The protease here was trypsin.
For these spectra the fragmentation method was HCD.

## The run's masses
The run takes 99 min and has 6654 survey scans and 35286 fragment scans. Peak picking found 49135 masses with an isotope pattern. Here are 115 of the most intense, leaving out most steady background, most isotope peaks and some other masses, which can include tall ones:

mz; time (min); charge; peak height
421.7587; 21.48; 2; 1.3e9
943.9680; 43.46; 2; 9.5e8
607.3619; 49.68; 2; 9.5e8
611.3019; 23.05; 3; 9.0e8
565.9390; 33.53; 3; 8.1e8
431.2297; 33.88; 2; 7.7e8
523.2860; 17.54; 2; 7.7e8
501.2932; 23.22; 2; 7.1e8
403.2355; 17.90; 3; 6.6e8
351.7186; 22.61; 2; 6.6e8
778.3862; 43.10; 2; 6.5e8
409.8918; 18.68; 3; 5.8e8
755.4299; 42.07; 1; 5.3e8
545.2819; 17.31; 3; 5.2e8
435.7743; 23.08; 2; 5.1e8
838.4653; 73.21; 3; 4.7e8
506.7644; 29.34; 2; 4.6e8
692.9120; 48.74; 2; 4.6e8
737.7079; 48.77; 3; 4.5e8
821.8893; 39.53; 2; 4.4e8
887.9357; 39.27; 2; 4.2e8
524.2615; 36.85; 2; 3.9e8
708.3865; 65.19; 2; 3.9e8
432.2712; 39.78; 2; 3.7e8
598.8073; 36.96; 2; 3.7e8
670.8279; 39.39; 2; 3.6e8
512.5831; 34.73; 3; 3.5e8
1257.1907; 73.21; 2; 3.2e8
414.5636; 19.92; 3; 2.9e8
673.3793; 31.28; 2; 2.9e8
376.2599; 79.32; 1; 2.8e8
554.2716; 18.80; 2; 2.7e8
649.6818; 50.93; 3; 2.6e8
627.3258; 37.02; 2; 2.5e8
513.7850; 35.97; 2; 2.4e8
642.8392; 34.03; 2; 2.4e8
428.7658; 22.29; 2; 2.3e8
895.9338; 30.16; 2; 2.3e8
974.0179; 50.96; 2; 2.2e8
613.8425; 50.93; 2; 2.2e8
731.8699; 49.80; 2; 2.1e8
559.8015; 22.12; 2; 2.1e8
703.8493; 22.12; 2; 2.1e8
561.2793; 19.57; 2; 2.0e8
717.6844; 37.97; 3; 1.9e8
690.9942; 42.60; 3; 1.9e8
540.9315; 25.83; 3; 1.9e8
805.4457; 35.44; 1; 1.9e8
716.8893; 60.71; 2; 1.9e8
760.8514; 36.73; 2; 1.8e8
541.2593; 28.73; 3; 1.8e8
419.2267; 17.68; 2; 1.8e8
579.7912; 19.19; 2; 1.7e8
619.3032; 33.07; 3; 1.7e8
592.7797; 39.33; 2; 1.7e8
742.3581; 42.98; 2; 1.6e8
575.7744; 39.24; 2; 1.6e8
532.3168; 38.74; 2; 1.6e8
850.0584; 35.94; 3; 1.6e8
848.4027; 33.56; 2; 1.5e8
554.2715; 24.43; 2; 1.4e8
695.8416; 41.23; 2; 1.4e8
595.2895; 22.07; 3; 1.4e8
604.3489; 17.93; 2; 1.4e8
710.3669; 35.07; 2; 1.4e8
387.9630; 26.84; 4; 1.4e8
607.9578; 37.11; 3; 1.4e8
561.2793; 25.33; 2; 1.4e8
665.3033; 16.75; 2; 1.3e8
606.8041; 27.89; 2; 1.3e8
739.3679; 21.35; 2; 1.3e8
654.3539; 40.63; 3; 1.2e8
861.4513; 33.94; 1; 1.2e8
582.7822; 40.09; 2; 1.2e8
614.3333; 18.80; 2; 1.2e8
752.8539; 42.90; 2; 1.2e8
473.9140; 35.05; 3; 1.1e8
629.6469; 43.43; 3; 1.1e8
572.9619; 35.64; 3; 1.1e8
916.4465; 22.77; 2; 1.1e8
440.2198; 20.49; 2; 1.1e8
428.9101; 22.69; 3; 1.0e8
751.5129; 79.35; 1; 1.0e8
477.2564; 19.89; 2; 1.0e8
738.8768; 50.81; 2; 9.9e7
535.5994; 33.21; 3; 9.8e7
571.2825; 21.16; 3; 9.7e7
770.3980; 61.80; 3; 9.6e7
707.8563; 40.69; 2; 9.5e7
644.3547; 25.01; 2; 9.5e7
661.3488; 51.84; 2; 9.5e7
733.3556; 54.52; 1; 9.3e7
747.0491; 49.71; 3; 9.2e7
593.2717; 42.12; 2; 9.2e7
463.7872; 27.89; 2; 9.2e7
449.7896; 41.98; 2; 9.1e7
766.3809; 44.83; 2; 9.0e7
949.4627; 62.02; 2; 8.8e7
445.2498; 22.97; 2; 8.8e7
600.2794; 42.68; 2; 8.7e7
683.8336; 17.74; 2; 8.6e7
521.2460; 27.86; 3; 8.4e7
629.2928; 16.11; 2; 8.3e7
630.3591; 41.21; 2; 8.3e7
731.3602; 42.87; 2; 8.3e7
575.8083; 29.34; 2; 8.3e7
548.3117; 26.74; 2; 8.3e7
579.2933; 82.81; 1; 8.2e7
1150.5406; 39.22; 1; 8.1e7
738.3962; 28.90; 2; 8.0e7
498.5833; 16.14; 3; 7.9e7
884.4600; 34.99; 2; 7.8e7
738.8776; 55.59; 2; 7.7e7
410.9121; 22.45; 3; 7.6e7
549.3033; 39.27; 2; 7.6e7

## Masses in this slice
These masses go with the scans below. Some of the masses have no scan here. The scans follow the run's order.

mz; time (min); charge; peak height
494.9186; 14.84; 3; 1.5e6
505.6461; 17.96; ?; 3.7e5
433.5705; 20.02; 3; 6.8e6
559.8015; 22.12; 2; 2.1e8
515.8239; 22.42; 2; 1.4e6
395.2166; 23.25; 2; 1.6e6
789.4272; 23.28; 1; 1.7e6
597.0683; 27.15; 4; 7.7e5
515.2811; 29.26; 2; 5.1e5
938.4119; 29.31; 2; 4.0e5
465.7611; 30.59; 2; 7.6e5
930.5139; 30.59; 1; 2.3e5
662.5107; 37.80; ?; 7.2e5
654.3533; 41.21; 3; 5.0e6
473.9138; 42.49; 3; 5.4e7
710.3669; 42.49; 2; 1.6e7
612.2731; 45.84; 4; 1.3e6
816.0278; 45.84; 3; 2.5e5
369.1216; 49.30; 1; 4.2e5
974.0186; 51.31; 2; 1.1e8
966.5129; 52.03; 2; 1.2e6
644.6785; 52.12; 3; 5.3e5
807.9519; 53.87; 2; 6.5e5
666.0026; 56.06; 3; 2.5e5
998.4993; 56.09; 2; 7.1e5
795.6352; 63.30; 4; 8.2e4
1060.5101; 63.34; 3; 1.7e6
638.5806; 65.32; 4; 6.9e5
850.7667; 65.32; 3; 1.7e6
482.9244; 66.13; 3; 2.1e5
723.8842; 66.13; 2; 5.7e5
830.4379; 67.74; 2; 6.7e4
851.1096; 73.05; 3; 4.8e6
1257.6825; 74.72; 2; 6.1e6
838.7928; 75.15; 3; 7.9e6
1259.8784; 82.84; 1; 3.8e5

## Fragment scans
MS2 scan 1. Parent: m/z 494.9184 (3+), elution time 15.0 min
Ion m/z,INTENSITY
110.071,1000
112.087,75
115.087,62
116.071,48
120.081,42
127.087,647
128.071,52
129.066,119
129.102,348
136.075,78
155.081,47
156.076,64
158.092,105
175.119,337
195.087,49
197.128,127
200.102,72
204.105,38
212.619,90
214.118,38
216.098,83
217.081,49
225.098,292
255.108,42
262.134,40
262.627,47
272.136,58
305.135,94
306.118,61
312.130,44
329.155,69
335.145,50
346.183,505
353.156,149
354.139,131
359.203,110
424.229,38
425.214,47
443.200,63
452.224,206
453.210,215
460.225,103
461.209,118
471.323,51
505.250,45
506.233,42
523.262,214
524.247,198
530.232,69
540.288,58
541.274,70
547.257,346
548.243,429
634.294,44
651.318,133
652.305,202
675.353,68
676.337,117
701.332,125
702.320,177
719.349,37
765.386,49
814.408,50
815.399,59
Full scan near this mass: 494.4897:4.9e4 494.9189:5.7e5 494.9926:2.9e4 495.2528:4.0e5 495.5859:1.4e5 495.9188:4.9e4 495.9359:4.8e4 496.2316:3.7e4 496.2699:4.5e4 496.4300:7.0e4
Proposed peptides: unidentified

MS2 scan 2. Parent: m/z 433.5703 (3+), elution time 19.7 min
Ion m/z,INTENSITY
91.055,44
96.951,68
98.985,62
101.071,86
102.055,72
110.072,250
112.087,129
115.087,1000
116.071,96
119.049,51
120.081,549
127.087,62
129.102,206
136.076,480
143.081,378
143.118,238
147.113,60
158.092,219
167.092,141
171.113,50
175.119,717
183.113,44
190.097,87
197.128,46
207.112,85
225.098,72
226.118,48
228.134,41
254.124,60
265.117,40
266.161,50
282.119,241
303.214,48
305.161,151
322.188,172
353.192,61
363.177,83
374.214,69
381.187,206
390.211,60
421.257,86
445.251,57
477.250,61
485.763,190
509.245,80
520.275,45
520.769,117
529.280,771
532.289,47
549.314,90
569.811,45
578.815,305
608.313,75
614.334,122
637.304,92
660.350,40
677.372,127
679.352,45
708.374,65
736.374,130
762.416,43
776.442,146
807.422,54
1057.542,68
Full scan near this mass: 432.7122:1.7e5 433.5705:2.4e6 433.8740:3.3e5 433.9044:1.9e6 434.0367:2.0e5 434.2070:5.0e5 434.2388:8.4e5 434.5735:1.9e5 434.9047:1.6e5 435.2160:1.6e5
Proposed peptides: {"AAVSH[+57.0215]VQQVFR": 0.90}
Peak assignments:
mz,ion
115.087,a2+
529.280,y8++
175.119,y1+
120.081,immonium F
143.081,b2+
578.815,y9++
110.072,immonium H
282.119,internal SH[+57.0215]
143.118,internal AV-CO
158.092,y1-NH3+
381.187,internal VSH[+57.0215]
485.763,y7++
322.188,y2+
305.161,y2-NH3+
776.442,y6+
112.087,immonium R-NH3
677.372,y5+
614.334,y10++
520.769,y8-NH3++
549.314,y4+
101.071,immonium Q
421.257,y3+
363.177,internal VSH[+57.0215]-H2O
509.245,internal SH[+57.0215]VQ
353.192,y8+++
477.250,y7-NH3++
254.124,internal SH[+57.0215]-CO
171.113,internal AV
532.289,y4-NH3+
520.275,y8-H2O++
569.811,y9-H2O++
228.134,internal VQ
660.350,y5-NH3+

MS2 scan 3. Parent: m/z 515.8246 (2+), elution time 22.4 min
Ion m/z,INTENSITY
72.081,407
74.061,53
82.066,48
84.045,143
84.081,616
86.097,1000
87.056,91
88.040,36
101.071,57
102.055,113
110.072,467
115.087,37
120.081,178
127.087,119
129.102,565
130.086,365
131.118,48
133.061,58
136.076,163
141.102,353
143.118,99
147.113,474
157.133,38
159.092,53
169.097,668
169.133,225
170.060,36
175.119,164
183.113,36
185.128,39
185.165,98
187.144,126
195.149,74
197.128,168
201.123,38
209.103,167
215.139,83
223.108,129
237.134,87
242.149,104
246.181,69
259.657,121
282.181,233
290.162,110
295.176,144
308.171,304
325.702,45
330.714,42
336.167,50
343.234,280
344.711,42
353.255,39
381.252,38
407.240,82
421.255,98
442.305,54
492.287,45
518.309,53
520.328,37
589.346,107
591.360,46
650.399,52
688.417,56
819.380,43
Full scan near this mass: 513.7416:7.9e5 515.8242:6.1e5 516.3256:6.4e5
Proposed peptides: {"PAIVHAVPVK": 0.99}
Peak assignments:
mz,ion
86.097,immonium L/I
169.097,b2+
84.081,immonium K-NH3
129.102,y1-H2O+
147.113,y1+
110.072,immonium H
72.081,immonium V
130.086,y1-NH3+
141.102,a2+
308.171,internal VHA
343.234,y3+
282.181,b3+
169.133,internal VP-CO
197.128,internal VP
209.103,internal HA
295.176,b6++
259.657,b5++
589.346,b6+
421.255,internal AIVH
237.134,internal VH
407.240,internal VHAV
246.181,y2+
688.417,b7+
442.305,y4+
518.309,b5+
650.399,y6+
325.702,y6++
344.711,b7++
185.128,internal AI
353.255,a4+
381.252,b4+
157.133,internal AI-CO

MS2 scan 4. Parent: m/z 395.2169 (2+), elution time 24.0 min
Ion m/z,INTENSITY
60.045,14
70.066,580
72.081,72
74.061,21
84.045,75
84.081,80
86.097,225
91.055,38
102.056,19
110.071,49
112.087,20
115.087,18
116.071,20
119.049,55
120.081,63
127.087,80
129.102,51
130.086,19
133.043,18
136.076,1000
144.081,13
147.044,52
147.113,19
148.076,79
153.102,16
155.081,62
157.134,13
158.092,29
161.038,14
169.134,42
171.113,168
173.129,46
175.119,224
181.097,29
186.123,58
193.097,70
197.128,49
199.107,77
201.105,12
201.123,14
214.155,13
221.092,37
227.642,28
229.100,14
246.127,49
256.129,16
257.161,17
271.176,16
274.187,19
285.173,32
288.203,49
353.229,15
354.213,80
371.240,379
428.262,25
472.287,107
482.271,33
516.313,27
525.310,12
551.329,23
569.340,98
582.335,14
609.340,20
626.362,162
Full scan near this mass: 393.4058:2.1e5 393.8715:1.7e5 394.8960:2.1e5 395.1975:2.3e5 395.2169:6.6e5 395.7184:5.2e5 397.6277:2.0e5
Proposed peptides: {"YGPTPVR": 0.99}
Peak assignments:
mz,ion
136.076,immonium Y
70.066,immonium P
371.240,y3+
175.119,y1+
171.113,internal PT-CO
626.362,y6+
472.287,y4+
569.340,y5+
354.213,y3-NH3+
127.087,internal GP-CO
199.107,internal PT
72.081,immonium V
193.097,a2+
155.081,internal GP
197.128,internal PV
169.134,internal PV-CO
221.092,b2+
285.173,y5++
158.092,y1-NH3+
181.097,internal PT-H2O
227.642,y4-H2O++
551.329,y5-H2O+
74.061,immonium T
112.087,immonium R-NH3
609.340,y6-NH3+
274.187,y2+
257.161,y2-NH3+
256.129,internal GPT
353.229,y3-H2O+

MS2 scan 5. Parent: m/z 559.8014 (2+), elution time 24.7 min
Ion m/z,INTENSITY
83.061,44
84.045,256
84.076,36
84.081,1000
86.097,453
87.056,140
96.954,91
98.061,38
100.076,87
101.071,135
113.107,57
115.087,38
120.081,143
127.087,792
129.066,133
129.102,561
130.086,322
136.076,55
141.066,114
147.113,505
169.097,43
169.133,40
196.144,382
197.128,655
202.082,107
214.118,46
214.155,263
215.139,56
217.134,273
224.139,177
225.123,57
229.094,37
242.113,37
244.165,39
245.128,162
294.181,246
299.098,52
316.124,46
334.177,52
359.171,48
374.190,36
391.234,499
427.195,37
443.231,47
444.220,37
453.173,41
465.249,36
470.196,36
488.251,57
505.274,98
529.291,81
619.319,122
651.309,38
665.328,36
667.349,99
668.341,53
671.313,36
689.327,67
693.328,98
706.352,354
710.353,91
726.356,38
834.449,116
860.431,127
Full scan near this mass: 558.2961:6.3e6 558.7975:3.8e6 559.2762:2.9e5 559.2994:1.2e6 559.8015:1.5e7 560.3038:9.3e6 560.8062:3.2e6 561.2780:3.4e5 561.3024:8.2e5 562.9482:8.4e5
Proposed peptides: none found

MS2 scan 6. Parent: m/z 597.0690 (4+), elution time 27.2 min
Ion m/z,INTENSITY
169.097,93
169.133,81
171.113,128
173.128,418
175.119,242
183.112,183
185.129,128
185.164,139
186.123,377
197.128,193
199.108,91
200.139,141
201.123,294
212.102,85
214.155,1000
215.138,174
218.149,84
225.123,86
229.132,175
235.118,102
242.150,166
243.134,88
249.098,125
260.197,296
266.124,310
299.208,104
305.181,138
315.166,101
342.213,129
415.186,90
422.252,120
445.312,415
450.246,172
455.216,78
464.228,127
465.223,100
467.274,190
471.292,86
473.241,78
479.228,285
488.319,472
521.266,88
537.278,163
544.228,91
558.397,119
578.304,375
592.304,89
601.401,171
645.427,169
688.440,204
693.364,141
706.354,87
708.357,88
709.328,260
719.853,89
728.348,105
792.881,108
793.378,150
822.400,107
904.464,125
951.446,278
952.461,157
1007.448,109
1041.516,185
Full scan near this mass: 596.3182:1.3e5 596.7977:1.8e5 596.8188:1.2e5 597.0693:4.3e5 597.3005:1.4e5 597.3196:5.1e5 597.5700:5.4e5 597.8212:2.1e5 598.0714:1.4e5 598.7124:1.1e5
Proposed peptides: {"LAQHQPTQHPTSEELSIGK[+43.0058]IK": 0.90}
Peak assignments:
mz,ion
488.319,y4+
578.304,b5+
260.197,y2+
688.440,y6+
1041.516,b9+
450.246,b4+
601.401,y5+
793.378,b14++ 13C
342.213,internal IGK[+43.0058]
185.129,b2+
464.228,internal HQPT
904.464,b8+
422.252,a4+
792.881,b14++
728.348,b13++
465.223,internal AQHQ
544.228,internal PTSEE
415.186,internal PTSE
521.266,b9++
471.292,y4-NH3+

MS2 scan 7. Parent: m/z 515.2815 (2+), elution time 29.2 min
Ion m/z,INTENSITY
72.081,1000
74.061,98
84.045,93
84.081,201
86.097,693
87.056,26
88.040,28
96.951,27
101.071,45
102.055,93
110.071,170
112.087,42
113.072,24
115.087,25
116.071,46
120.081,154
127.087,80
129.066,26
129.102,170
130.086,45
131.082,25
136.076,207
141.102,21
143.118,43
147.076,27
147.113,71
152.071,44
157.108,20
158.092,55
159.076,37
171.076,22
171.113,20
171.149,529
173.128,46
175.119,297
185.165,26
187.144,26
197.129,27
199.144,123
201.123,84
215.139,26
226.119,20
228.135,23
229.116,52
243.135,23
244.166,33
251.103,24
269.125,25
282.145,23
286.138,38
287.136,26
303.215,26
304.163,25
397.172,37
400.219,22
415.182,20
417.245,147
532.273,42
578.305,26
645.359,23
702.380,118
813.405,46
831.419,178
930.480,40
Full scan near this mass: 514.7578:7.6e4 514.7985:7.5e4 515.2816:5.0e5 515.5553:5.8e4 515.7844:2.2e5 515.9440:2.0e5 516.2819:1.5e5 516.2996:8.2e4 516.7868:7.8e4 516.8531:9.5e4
Proposed peptides: {"VVEGLDLER": 0.99}
Peak assignments:
mz,ion
72.081,immonium V
86.097,immonium L/I
171.149,a2+
175.119,y1+
831.419,y7+
417.245,y3+
199.144,b2+
702.380,y6+
84.045,immonium E-H2O
102.055,immonium E
201.123,internal VE-CO
158.092,y1-NH3+
229.116,internal VE
813.405,y7-H2O+
143.118,internal GL-CO
532.273,y4+
112.087,immonium R-NH3
930.480,y8+
286.138,internal VEG
88.040,immonium D
215.139,internal LE-CO
287.136,y2-NH3+
304.163,y2+
645.359,y5+
243.135,internal LE
400.219,y3-NH3+
415.182,internal EGLD
157.108,y1-H2O+
171.113,internal GL

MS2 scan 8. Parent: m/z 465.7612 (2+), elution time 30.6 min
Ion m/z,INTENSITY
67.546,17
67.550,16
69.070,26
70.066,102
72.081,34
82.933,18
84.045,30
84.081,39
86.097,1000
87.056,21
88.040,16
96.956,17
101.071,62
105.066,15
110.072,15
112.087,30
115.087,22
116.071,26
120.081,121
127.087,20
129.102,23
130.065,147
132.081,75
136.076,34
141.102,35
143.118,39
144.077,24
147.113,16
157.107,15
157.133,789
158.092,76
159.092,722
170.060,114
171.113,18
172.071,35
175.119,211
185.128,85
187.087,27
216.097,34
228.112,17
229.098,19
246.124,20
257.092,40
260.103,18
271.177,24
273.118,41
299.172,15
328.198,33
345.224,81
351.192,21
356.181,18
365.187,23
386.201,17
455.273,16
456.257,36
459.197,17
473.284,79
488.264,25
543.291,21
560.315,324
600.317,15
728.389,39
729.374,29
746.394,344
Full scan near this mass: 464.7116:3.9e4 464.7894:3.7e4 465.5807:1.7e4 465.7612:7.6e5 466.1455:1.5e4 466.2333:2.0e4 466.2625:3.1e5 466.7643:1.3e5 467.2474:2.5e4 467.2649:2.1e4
Proposed peptides: {"AIWSQGIR": 0.99}
Peak assignments:
mz,ion
86.097,immonium L/I
157.133,a2+
159.092,immonium W
746.394,y6+
560.315,y5+
175.119,y1+
185.128,b2+
345.224,y3+
473.284,y4+
158.092,y1-NH3+
101.071,immonium Q
273.118,internal SQG
728.389,y6-H2O+
143.118,internal GI-CO
456.257,y4-NH3+
216.097,internal SQ
328.198,y3-NH3+
112.087,immonium R-NH3
84.045,immonium Q-NH3
729.374,y6-NH3+
271.177,y2-NH3+
365.187,y6-NH3++
543.291,y5-NH3+
171.113,internal GI
386.201,internal SQGI
459.197,internal WSQG
455.273,y4-H2O+
157.107,y1-H2O+
299.172,internal QGI

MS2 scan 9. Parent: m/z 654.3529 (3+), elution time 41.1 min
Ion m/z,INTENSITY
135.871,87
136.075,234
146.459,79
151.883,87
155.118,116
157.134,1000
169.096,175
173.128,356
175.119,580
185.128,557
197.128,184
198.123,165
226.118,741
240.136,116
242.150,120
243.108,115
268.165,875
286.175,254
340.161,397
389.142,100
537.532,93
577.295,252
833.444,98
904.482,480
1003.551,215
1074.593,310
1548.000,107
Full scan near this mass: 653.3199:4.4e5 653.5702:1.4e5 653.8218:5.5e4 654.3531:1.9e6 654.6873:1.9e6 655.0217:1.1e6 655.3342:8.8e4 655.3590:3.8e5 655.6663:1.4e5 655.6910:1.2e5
Proposed peptides: {"ALTVPQNYAVAAK[+57.0215]SLSDR": 0.40, "another sequence or form": 0.60}
Peak assignments:
mz,ion
157.134,a2+
268.165,b3-H2O+
226.118,internal PQ
175.119,y1+
185.128,b2+
904.482,y8+
340.161,internal PQN
1074.593,y10+
286.175,b3+
577.295,y5+
136.075,immonium Y
1003.551,y9+
197.128,internal VP
198.123,internal PQ-CO
242.150,internal AVA
243.108,internal QN
833.444,y7+

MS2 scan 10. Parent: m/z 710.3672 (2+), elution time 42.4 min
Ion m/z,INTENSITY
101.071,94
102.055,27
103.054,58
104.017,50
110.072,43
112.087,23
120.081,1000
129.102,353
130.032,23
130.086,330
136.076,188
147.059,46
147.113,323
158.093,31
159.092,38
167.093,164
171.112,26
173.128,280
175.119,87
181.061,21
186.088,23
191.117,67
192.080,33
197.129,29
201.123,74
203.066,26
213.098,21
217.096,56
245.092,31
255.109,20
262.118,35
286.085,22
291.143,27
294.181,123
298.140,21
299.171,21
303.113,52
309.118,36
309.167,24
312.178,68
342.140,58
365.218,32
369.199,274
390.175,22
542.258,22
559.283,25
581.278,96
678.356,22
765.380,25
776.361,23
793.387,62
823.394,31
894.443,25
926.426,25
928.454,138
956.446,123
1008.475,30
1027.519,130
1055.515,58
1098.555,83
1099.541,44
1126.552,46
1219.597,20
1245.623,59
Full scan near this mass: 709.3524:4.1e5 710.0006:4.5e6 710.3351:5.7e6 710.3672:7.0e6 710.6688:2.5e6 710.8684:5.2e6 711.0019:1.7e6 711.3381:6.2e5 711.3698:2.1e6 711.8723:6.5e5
Proposed peptides: {"SLSDRFSYVAFK": 0.99}
Peak assignments:
mz,ion
120.081,immonium F
129.102,y1-H2O+
130.086,y1-NH3+
147.113,y1+
173.128,a2+
136.076,immonium Y
928.454,a8+
1027.519,a9+
294.181,y2+
956.446,b8+
1098.555,a10+
201.123,b2+
793.387,b7+
1055.515,b9+
1126.552,b10+
365.218,y3+
171.112,internal VA
203.066,internal SD
559.283,b5+
776.361,b7-NH3+
112.087,immonium R-NH3
542.258,b5-NH3+

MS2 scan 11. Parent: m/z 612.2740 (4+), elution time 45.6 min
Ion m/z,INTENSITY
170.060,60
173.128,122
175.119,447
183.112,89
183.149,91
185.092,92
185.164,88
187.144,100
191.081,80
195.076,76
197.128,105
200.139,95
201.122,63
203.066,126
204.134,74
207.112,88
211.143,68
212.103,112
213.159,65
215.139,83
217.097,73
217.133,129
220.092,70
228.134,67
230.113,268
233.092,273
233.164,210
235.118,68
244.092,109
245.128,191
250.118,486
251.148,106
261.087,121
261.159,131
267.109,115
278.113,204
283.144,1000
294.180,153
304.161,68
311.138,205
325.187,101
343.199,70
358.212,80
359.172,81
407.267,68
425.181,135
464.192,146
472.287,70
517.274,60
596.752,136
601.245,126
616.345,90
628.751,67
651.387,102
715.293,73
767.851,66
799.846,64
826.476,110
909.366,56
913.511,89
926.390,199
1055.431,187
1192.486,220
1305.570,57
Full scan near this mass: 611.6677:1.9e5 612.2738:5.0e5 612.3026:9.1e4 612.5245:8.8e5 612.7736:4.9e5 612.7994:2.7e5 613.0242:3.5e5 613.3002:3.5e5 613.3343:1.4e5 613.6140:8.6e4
Proposed peptides: {"FYNYFLTQLHEM[+15.9949]QNHC[+57.0215]ER": 0.99}
Peak assignments:
mz,ion
283.144,a2+
175.119,y1+
1192.486,y9-CH4SO+
311.138,b2+
926.390,y7-CH4SO+
1055.431,y8-CH4SO+
464.192,y3+
596.752,y9-CH4SO++
425.181,b3+
601.245,y4+
325.187,internal LTQ-H2O
715.293,y5+
343.199,internal LTQ
304.161,y2+
628.751,y9++
799.846,y12++
1305.570,y10-CH4SO+

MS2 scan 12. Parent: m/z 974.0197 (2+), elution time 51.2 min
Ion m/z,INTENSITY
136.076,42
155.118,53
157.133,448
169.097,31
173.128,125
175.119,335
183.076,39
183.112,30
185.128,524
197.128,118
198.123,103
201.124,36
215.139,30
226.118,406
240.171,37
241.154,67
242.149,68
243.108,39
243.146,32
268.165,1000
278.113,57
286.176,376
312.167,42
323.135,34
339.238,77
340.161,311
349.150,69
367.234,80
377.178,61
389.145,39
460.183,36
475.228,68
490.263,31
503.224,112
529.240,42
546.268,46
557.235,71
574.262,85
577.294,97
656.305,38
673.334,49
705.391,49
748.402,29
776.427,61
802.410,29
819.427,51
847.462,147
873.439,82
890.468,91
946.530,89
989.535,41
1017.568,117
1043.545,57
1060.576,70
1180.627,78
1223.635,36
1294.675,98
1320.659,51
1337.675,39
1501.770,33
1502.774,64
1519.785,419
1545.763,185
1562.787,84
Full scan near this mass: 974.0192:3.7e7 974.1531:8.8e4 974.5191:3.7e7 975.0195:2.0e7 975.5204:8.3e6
Proposed peptides: {"ALTVPQNYAVAAK[+43.0058]SLSDR": 0.50, "another sequence or form": 0.50}
Peak assignments:
mz,ion
268.165,b3-H2O+
185.128,b2+
157.133,a2+
226.118,internal PQ
286.176,b3+
175.119,y1+
340.161,internal PQN
1545.763,y14-NH3+
173.128,internal TV-CO
197.128,internal VP
503.224,internal PQNY
198.123,internal PQ-CO
577.294,y5+
890.468,y8+
574.262,internal PQNYA
1562.787,y14+
873.439,y8-NH3+
367.234,b4-H2O+
1060.576,y10+
349.150,internal NYA
242.149,internal AVA
377.178,y3+
278.113,internal NY
1043.545,y10-NH3+
819.427,y7+
1320.659,y12-NH3+
673.334,internal PQNYAV
136.076,immonium Y
989.535,y9+
243.108,internal QN
1337.675,y12+
201.124,internal TV
1223.635,y11+
243.146,internal AK[+43.0058]
490.263,y4+
215.139,internal LT
183.112,internal TV-H2O
802.410,y7-NH3+
748.402,y6+

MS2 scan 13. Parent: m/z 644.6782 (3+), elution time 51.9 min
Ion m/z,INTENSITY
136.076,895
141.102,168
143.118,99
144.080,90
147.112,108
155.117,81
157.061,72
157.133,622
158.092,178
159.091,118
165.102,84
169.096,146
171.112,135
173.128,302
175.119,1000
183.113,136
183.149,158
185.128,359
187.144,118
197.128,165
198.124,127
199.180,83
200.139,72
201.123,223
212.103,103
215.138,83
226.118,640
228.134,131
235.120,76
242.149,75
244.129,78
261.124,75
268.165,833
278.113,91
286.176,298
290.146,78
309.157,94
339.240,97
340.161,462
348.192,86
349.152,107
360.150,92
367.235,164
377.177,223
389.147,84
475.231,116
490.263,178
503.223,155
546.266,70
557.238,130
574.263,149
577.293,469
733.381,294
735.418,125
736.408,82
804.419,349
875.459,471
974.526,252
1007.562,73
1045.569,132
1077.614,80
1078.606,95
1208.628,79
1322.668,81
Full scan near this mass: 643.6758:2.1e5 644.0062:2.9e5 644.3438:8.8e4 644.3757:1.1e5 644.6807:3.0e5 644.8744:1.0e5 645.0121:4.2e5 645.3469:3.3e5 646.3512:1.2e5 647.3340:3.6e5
Proposed peptides: {"ALTVPQNYAVAAK[+27.9949]SLSDR": 0.90}
Peak assignments:
mz,ion
175.119,y1+
136.076,immonium Y
268.165,b3-H2O+
226.118,internal PQ
157.133,a2+
875.459,y8+
577.293,y5+
340.161,internal PQN
185.128,b2+
804.419,y7+
173.128,internal TV-CO
286.176,b3+
733.381,y6+
974.526,y9+
201.123,internal TV
377.177,y3+
158.092,y1-NH3+
490.263,y4+
197.128,internal VP
367.235,b4-H2O+
503.223,internal PQNY
574.263,internal PQNYA
183.113,internal TV-H2O
171.112,internal AV
1045.569,y10+
228.134,internal AK[+27.9949]
198.124,internal PQ-CO
187.144,internal LT-CO
349.152,internal NYA
143.118,internal AV-CO
360.150,y3-NH3+
278.113,internal NY
215.138,internal LT
1322.668,y12+
1208.628,y11+
244.129,internal K[+27.9949]S
290.146,y2+
242.149,internal AVA
200.139,internal AK[+27.9949]-CO

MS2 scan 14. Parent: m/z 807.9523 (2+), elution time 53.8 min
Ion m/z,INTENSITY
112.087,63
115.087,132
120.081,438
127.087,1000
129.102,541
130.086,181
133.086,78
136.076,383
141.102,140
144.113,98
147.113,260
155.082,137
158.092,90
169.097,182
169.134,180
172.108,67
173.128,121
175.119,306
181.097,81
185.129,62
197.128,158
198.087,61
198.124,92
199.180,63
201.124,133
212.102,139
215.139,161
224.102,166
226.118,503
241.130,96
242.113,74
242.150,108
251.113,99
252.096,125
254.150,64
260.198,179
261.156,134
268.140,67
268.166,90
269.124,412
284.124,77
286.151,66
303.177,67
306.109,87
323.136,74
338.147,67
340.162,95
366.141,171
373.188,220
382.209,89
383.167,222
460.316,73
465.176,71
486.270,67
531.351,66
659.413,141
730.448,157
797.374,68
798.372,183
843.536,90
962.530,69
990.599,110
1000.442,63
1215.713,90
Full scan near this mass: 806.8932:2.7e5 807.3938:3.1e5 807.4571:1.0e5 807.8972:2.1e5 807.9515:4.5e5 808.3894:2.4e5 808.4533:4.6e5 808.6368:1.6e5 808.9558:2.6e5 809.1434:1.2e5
Proposed peptides: {"K[+43.0058]NNPQFLAGAASILK": 0.80, "[+43.0058]-KNNPQFLAGAASILK": 0.10}
Localization is not certain.
Peak assignments for the first candidate:
mz,ion
129.102,y1-H2O+
120.081,immonium F
269.124,b2-NH3+
147.113,y1+
383.167,b3-NH3+
373.188,internal PQF
130.086,y1-NH3+
260.198,y2+
730.448,y8+
659.413,y7+
990.599,y10+
242.150,internal LAG
144.113,a1+
340.162,internal NPQ
843.536,y9+
1215.713,y12+
460.316,y4+
268.140,b2-H2O+
486.270,internal PQFL
286.151,b2+
531.351,y5+

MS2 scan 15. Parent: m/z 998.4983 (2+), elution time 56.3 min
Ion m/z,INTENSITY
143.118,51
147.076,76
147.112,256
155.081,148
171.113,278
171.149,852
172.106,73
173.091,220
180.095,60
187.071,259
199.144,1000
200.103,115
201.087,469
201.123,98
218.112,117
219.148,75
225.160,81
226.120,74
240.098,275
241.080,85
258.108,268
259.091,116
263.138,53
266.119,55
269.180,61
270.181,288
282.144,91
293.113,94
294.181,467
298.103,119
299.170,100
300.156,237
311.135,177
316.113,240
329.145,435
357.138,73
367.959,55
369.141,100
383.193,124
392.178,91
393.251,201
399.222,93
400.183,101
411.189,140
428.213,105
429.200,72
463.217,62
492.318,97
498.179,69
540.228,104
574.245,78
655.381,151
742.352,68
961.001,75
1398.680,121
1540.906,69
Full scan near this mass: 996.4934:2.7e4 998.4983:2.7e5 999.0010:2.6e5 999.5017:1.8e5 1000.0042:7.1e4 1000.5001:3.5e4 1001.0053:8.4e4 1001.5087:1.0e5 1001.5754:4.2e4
Proposed peptides: {"VVAEQAGEEEGLEYVVFK": 0.99}
Peak assignments:
mz,ion
199.144,b2+
171.149,a2+
294.181,y2+
329.145,internal AEQ
270.181,b3+
240.098,internal AGE-H2O
258.108,internal AGE
147.112,y1+
316.113,internal GEE
300.156,internal VAE
393.251,y3+
311.135,internal AEQ-H2O
655.381,y5+
1398.680,y12+
298.103,internal GEE-H2O
428.213,internal VAEQ
400.183,internal AEQA
492.318,y4+
399.222,b4+
392.178,internal EYV
282.144,internal VAE-H2O
429.200,internal EEGL
463.217,internal GLEY

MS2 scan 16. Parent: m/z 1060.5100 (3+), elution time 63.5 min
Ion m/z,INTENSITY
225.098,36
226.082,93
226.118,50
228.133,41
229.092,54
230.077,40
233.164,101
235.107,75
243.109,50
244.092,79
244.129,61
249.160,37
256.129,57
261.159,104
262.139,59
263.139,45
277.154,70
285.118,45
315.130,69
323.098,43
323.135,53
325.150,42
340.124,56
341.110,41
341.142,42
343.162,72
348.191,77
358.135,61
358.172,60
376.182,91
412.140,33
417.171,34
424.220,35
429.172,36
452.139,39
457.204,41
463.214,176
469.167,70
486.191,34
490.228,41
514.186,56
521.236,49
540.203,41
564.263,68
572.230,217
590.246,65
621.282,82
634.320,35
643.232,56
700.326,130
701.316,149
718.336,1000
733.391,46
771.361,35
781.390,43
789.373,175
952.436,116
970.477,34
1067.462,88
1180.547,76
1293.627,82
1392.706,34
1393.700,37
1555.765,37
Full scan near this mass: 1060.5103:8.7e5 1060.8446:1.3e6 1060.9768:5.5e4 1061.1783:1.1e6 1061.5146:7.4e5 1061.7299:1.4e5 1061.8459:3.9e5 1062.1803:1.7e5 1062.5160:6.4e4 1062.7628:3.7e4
Proposed peptides: {"SSQNNEAYLFINDKYVLLDYAPGTSNDK": 0.99}
Peak assignments:
mz,ion
718.336,y7+
572.230,internal PGTSND
463.214,y4+
789.373,y8+
701.316,y7-NH3+
700.326,y7-H2O+
952.436,y9+
261.159,internal LF
233.164,internal LF-CO
226.082,internal NE-H2O
376.182,y3+
1067.462,y10+
1293.627,y12+
621.282,y6+
244.092,internal NE
348.191,internal AYL
1180.547,y11+
235.107,internal AY
343.162,internal IND
277.154,internal YL
315.130,internal NEA
564.263,y5+
244.129,y2-H2O+
358.135,internal NNE
358.172,y3-H2O+
262.139,y2+
256.129,internal PGT
514.186,b5-NH3+
340.124,internal NNE-H2O
643.232,b6-NH3+
229.092,internal NN
243.109,internal QN
226.118,internal APG
521.236,internal NDKY
285.118,b3-H2O+
263.139,internal YV
457.204,internal PGTSN
490.228,internal FIND
228.133,internal IN
230.077,internal ND
1393.700,y13+ 13C
249.160,internal YL-CO
1555.765,y14+
429.172,internal NNEA
771.361,y8-H2O+
424.220,internal YLF
1392.706,y13+
486.191,internal QNNE
417.171,b4+

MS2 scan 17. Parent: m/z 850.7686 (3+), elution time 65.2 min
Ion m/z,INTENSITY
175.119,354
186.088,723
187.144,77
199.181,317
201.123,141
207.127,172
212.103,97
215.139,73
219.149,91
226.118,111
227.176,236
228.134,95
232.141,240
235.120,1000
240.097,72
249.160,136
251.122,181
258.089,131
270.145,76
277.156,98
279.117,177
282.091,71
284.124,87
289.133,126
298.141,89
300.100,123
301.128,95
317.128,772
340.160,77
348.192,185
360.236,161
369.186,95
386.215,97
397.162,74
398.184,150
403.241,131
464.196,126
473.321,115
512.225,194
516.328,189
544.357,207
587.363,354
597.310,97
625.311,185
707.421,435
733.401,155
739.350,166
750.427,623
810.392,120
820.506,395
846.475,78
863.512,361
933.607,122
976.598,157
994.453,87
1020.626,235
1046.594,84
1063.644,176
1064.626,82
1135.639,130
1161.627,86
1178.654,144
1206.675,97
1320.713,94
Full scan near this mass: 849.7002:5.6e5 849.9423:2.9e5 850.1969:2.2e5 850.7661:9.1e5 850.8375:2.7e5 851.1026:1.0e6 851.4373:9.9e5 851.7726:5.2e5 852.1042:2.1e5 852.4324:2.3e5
Proposed peptides: no reliable match

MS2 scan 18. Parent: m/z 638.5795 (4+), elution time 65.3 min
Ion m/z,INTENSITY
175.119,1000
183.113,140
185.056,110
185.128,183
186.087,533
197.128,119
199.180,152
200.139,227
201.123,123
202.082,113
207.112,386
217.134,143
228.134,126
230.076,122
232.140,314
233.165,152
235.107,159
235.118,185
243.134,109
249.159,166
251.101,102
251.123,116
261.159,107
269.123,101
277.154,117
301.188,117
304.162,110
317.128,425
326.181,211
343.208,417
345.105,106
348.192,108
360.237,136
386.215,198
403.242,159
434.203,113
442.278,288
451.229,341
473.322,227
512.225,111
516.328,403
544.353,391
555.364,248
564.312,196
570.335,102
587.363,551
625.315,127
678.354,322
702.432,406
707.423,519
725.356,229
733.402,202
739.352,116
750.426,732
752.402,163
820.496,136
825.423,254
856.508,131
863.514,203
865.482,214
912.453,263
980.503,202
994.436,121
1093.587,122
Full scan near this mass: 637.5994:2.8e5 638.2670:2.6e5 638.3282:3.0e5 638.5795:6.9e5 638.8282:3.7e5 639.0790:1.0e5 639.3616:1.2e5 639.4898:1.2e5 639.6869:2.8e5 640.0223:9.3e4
Proposed peptides: {"NAMFVPH[+15.9949]YNLNANSVLYALK[+43.0058]GR": 0.25, "NAMFVP[+15.9949]HYNLNANSVLYALK[+43.0058]GR": 0.10, "another sequence or form": 0.65}
Localization is not certain.
Peak assignments for the first candidate:
mz,ion
175.119,y1+
750.426,y6+
587.363,y5+
186.087,b2+
317.128,b3+
516.328,y4+
232.140,y2+
863.514,y7+
733.402,y6-NH3+
386.215,y3-NH3+
403.242,y3+
348.192,internal LYA
570.335,y5-NH3+

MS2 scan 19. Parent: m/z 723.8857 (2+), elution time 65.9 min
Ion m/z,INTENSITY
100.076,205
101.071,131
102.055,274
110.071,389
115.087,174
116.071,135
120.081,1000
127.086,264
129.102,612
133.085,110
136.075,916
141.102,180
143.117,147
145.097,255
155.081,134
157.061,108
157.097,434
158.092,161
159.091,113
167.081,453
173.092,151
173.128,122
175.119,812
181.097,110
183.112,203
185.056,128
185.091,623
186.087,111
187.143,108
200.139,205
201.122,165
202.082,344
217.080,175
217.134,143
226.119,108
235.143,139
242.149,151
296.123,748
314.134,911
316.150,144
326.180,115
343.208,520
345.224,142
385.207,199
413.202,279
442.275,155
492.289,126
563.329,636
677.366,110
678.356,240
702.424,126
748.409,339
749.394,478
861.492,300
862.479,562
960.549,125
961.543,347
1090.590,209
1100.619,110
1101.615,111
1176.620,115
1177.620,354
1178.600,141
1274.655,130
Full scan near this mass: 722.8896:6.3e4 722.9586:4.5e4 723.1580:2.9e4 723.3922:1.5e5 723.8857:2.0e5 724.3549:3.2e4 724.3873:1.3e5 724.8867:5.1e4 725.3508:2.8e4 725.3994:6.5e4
Proposed peptides: {"ATPSEVLAN[+0.9840]AFGLR": 0.99}
Peak assignments:
mz,ion
120.081,immonium F
314.134,internal PSE
175.119,y1+
296.123,internal PSE-H2O
563.329,y5+
862.479,y8+
749.394,y7+
1177.620,y11+
961.543,y9+
413.202,internal PSEV
102.055,immonium E
145.097,a2+
678.356,y6+
1090.590,y10+
158.092,y1-NH3+
242.149,a3+
173.092,b2+
316.150,internal SEV
345.224,y3+
155.081,b2-H2O+
492.289,y4+

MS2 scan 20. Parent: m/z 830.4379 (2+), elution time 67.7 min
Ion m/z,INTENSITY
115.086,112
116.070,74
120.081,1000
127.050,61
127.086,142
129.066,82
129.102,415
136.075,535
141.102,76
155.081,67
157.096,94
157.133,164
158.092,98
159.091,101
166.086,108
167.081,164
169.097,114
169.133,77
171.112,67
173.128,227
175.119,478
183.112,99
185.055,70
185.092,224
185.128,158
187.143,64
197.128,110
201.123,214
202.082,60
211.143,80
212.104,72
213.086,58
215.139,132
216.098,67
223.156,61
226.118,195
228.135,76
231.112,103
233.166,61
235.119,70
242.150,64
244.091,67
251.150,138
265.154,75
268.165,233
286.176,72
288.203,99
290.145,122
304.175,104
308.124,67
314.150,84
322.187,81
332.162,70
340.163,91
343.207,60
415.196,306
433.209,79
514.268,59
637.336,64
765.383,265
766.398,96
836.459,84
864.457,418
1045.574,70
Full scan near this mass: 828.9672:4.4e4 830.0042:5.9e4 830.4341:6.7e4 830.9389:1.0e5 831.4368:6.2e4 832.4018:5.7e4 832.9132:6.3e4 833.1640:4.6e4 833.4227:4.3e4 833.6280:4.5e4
Proposed peptides: {"HLALSDQVPSFTVVF": 0.99}
Peak assignments:
mz,ion
120.081,immonium F
864.457,b8+
765.383,b7+
251.150,b2+
166.086,y1+
304.175,b3-H2O+
836.459,a8+
314.150,internal PSF-H2O
322.187,b3+
433.209,internal PSFT
265.154,y2+
332.162,internal PSF
637.336,b6+
223.156,a2+

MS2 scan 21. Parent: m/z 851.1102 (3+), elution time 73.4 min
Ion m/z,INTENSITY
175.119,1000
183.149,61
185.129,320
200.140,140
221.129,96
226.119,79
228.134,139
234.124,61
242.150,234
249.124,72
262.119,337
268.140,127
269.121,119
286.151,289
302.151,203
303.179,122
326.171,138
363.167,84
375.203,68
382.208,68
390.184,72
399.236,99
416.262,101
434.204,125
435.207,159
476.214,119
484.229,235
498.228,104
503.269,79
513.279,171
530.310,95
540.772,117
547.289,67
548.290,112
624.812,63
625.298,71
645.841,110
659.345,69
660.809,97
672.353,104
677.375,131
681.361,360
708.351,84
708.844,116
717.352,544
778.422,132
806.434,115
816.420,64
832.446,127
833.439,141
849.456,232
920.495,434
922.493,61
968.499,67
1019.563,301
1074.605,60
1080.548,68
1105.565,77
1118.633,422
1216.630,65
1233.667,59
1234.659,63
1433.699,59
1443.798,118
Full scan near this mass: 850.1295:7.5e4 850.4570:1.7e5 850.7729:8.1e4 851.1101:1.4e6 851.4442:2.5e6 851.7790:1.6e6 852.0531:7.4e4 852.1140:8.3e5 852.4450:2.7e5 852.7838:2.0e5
Proposed peptides: unknown

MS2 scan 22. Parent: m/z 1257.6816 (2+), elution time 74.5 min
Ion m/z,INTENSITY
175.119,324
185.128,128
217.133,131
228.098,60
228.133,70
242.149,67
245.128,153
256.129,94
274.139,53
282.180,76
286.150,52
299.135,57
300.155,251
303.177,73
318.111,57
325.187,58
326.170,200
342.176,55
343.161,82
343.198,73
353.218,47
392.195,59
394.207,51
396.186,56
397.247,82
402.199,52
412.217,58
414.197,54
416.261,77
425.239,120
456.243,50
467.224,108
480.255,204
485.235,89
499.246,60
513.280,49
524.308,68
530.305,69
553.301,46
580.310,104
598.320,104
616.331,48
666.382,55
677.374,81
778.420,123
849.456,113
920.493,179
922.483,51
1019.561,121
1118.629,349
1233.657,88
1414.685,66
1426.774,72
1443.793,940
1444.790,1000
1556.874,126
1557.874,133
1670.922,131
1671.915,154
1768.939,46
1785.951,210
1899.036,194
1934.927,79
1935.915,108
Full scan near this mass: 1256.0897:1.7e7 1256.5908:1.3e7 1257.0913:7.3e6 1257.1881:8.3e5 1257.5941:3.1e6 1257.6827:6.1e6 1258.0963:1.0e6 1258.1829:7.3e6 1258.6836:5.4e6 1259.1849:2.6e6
Proposed peptides: {"LAGTSSVIN[+0.9840]NLPLDVVAATFNLQR": 0.65, "LAGTSSVINN[+0.9840]LPLDVVAATFNLQR": 0.30}
Localization is not certain.
Peak assignments for the first candidate:
mz,ion
1444.790,y13+ 13C
1443.793,y13+
1118.629,y10+
175.119,y1+
1785.951,y16+
326.170,internal PLD
1899.036,y17+
920.493,y8+
1671.915,y15+ 13C
1557.874,y14+ 13C
1670.922,y15+
185.128,b2+
1556.874,y14+
778.420,y6+
1019.561,y9+
425.239,internal PLDV
849.456,y7+
598.320,b7-H2O+
256.129,internal SSV-H2O
1233.657,y11+
343.161,internal IN[+0.9840]N
677.374,y5+
416.261,y3+
343.198,b4+
303.177,y2+
1426.774,y13-NH3+
228.133,internal NL
530.305,y4+
524.308,internal PLDVV
242.149,b3+
499.246,b6-H2O+
325.187,b4-H2O+
412.217,b5-H2O+
274.139,internal SSV
286.150,y2-NH3+
456.243,internal IN[+0.9840]NL
513.280,y4-NH3+
616.331,b7+

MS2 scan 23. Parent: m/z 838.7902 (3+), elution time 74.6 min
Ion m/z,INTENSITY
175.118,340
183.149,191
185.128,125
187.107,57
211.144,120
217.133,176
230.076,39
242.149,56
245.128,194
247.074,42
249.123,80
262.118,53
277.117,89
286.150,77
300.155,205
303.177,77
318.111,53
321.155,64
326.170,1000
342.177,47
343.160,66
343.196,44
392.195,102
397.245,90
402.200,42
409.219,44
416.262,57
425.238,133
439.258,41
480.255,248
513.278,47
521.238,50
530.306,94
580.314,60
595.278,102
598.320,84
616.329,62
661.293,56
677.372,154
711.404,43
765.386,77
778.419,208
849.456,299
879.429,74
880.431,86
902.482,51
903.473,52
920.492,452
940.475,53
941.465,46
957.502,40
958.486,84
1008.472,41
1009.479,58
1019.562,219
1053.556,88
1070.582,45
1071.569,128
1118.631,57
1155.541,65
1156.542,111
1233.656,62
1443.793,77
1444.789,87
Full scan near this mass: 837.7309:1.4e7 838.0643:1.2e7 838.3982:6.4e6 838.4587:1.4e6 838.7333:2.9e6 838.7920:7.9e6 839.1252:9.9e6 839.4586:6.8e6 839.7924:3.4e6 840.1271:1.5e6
Proposed peptides: {"LAGTSSVINN[+0.9840]LPLDVVAATFNLQR": 0.65, "LAGTSSVIN[+0.9840]NLPLDVVAATFNLQR": 0.30}
Localization is not certain.
Peak assignments for the first candidate:
mz,ion
326.170,internal N[+0.9840]LP
920.492,y8+
175.118,y1+
849.456,y7+
1019.562,y9+
778.419,y6+
183.149,internal LP-CO
677.372,y5+
425.238,internal PLDV
1071.569,b11+
185.128,b2+
211.144,internal LP
530.306,y4+
1053.556,b11-H2O+
1444.789,y13+ 13C
598.320,b7-H2O+
958.486,b10+
249.123,internal TF
286.150,y2-NH3+
1443.793,y13+
303.177,y2+
343.160,internal INN[+0.9840]
616.329,b7+
1233.656,y11+
1118.631,y10+
187.107,internal SV
416.262,y3+
242.149,b3+
940.475,b10-H2O+
262.118,internal FN
903.473,y8-NH3+
902.482,y8-H2O+
513.278,y4-NH3+
343.196,b4+
711.404,b8-H2O+
439.258,internal N[+0.9840]LPL
230.076,internal NN[+0.9840]

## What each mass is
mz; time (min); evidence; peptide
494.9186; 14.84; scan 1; unknown
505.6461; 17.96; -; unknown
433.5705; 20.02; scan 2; AAVSH[+57.0215]VQQVFR
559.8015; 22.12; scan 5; unknown
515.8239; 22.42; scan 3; PAIVHAVPVK
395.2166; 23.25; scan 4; YGPTPVR
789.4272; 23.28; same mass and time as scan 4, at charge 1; YGPTPVR
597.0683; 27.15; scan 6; LAQHQPTQHPTSEELSIGK[+43.0058]IK
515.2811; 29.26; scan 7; VVEGLDLER
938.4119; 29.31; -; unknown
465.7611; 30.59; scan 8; AIWSQGIR
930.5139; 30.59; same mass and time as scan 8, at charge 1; AIWSQGIR
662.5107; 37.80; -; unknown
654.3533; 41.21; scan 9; ALTVPQNYAVAAK[+57.0215]SLSDR (only a guess)
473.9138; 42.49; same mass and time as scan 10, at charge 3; SLSDRFSYVAFK
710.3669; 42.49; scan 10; SLSDRFSYVAFK
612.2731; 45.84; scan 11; FYNYFLTQLHEM[+15.9949]QNHC[+57.0215]ER
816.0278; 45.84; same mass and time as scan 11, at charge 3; FYNYFLTQLHEM[+15.9949]QNHC[+57.0215]ER
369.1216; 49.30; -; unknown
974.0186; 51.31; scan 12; ALTVPQNYAVAAK[+43.0058]SLSDR (only a guess)
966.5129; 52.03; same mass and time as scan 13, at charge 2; ALTVPQNYAVAAK[+27.9949]SLSDR
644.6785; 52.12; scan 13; ALTVPQNYAVAAK[+27.9949]SLSDR
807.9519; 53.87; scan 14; K[+43.0058]NNPQFLAGAASILK (site uncertain)
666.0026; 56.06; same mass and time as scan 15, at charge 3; VVAEQAGEEEGLEYVVFK
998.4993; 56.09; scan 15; VVAEQAGEEEGLEYVVFK
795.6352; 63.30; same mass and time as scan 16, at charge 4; SSQNNEAYLFINDKYVLLDYAPGTSNDK
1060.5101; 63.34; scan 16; SSQNNEAYLFINDKYVLLDYAPGTSNDK
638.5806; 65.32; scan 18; NAMFVPH[+15.9949]YNLNANSVLYALK[+43.0058]GR (only a guess)
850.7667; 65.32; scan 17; unknown
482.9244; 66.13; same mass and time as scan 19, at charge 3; ATPSEVLAN[+0.9840]AFGLR
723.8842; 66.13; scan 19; ATPSEVLAN[+0.9840]AFGLR
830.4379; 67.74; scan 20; HLALSDQVPSFTVVF
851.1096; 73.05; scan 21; unknown
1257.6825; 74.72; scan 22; LAGTSSVIN[+0.9840]NLPLDVVAATFNLQR (site uncertain)
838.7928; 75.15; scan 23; LAGTSSVINN[+0.9840]LPLDVVAATFNLQR (site uncertain)
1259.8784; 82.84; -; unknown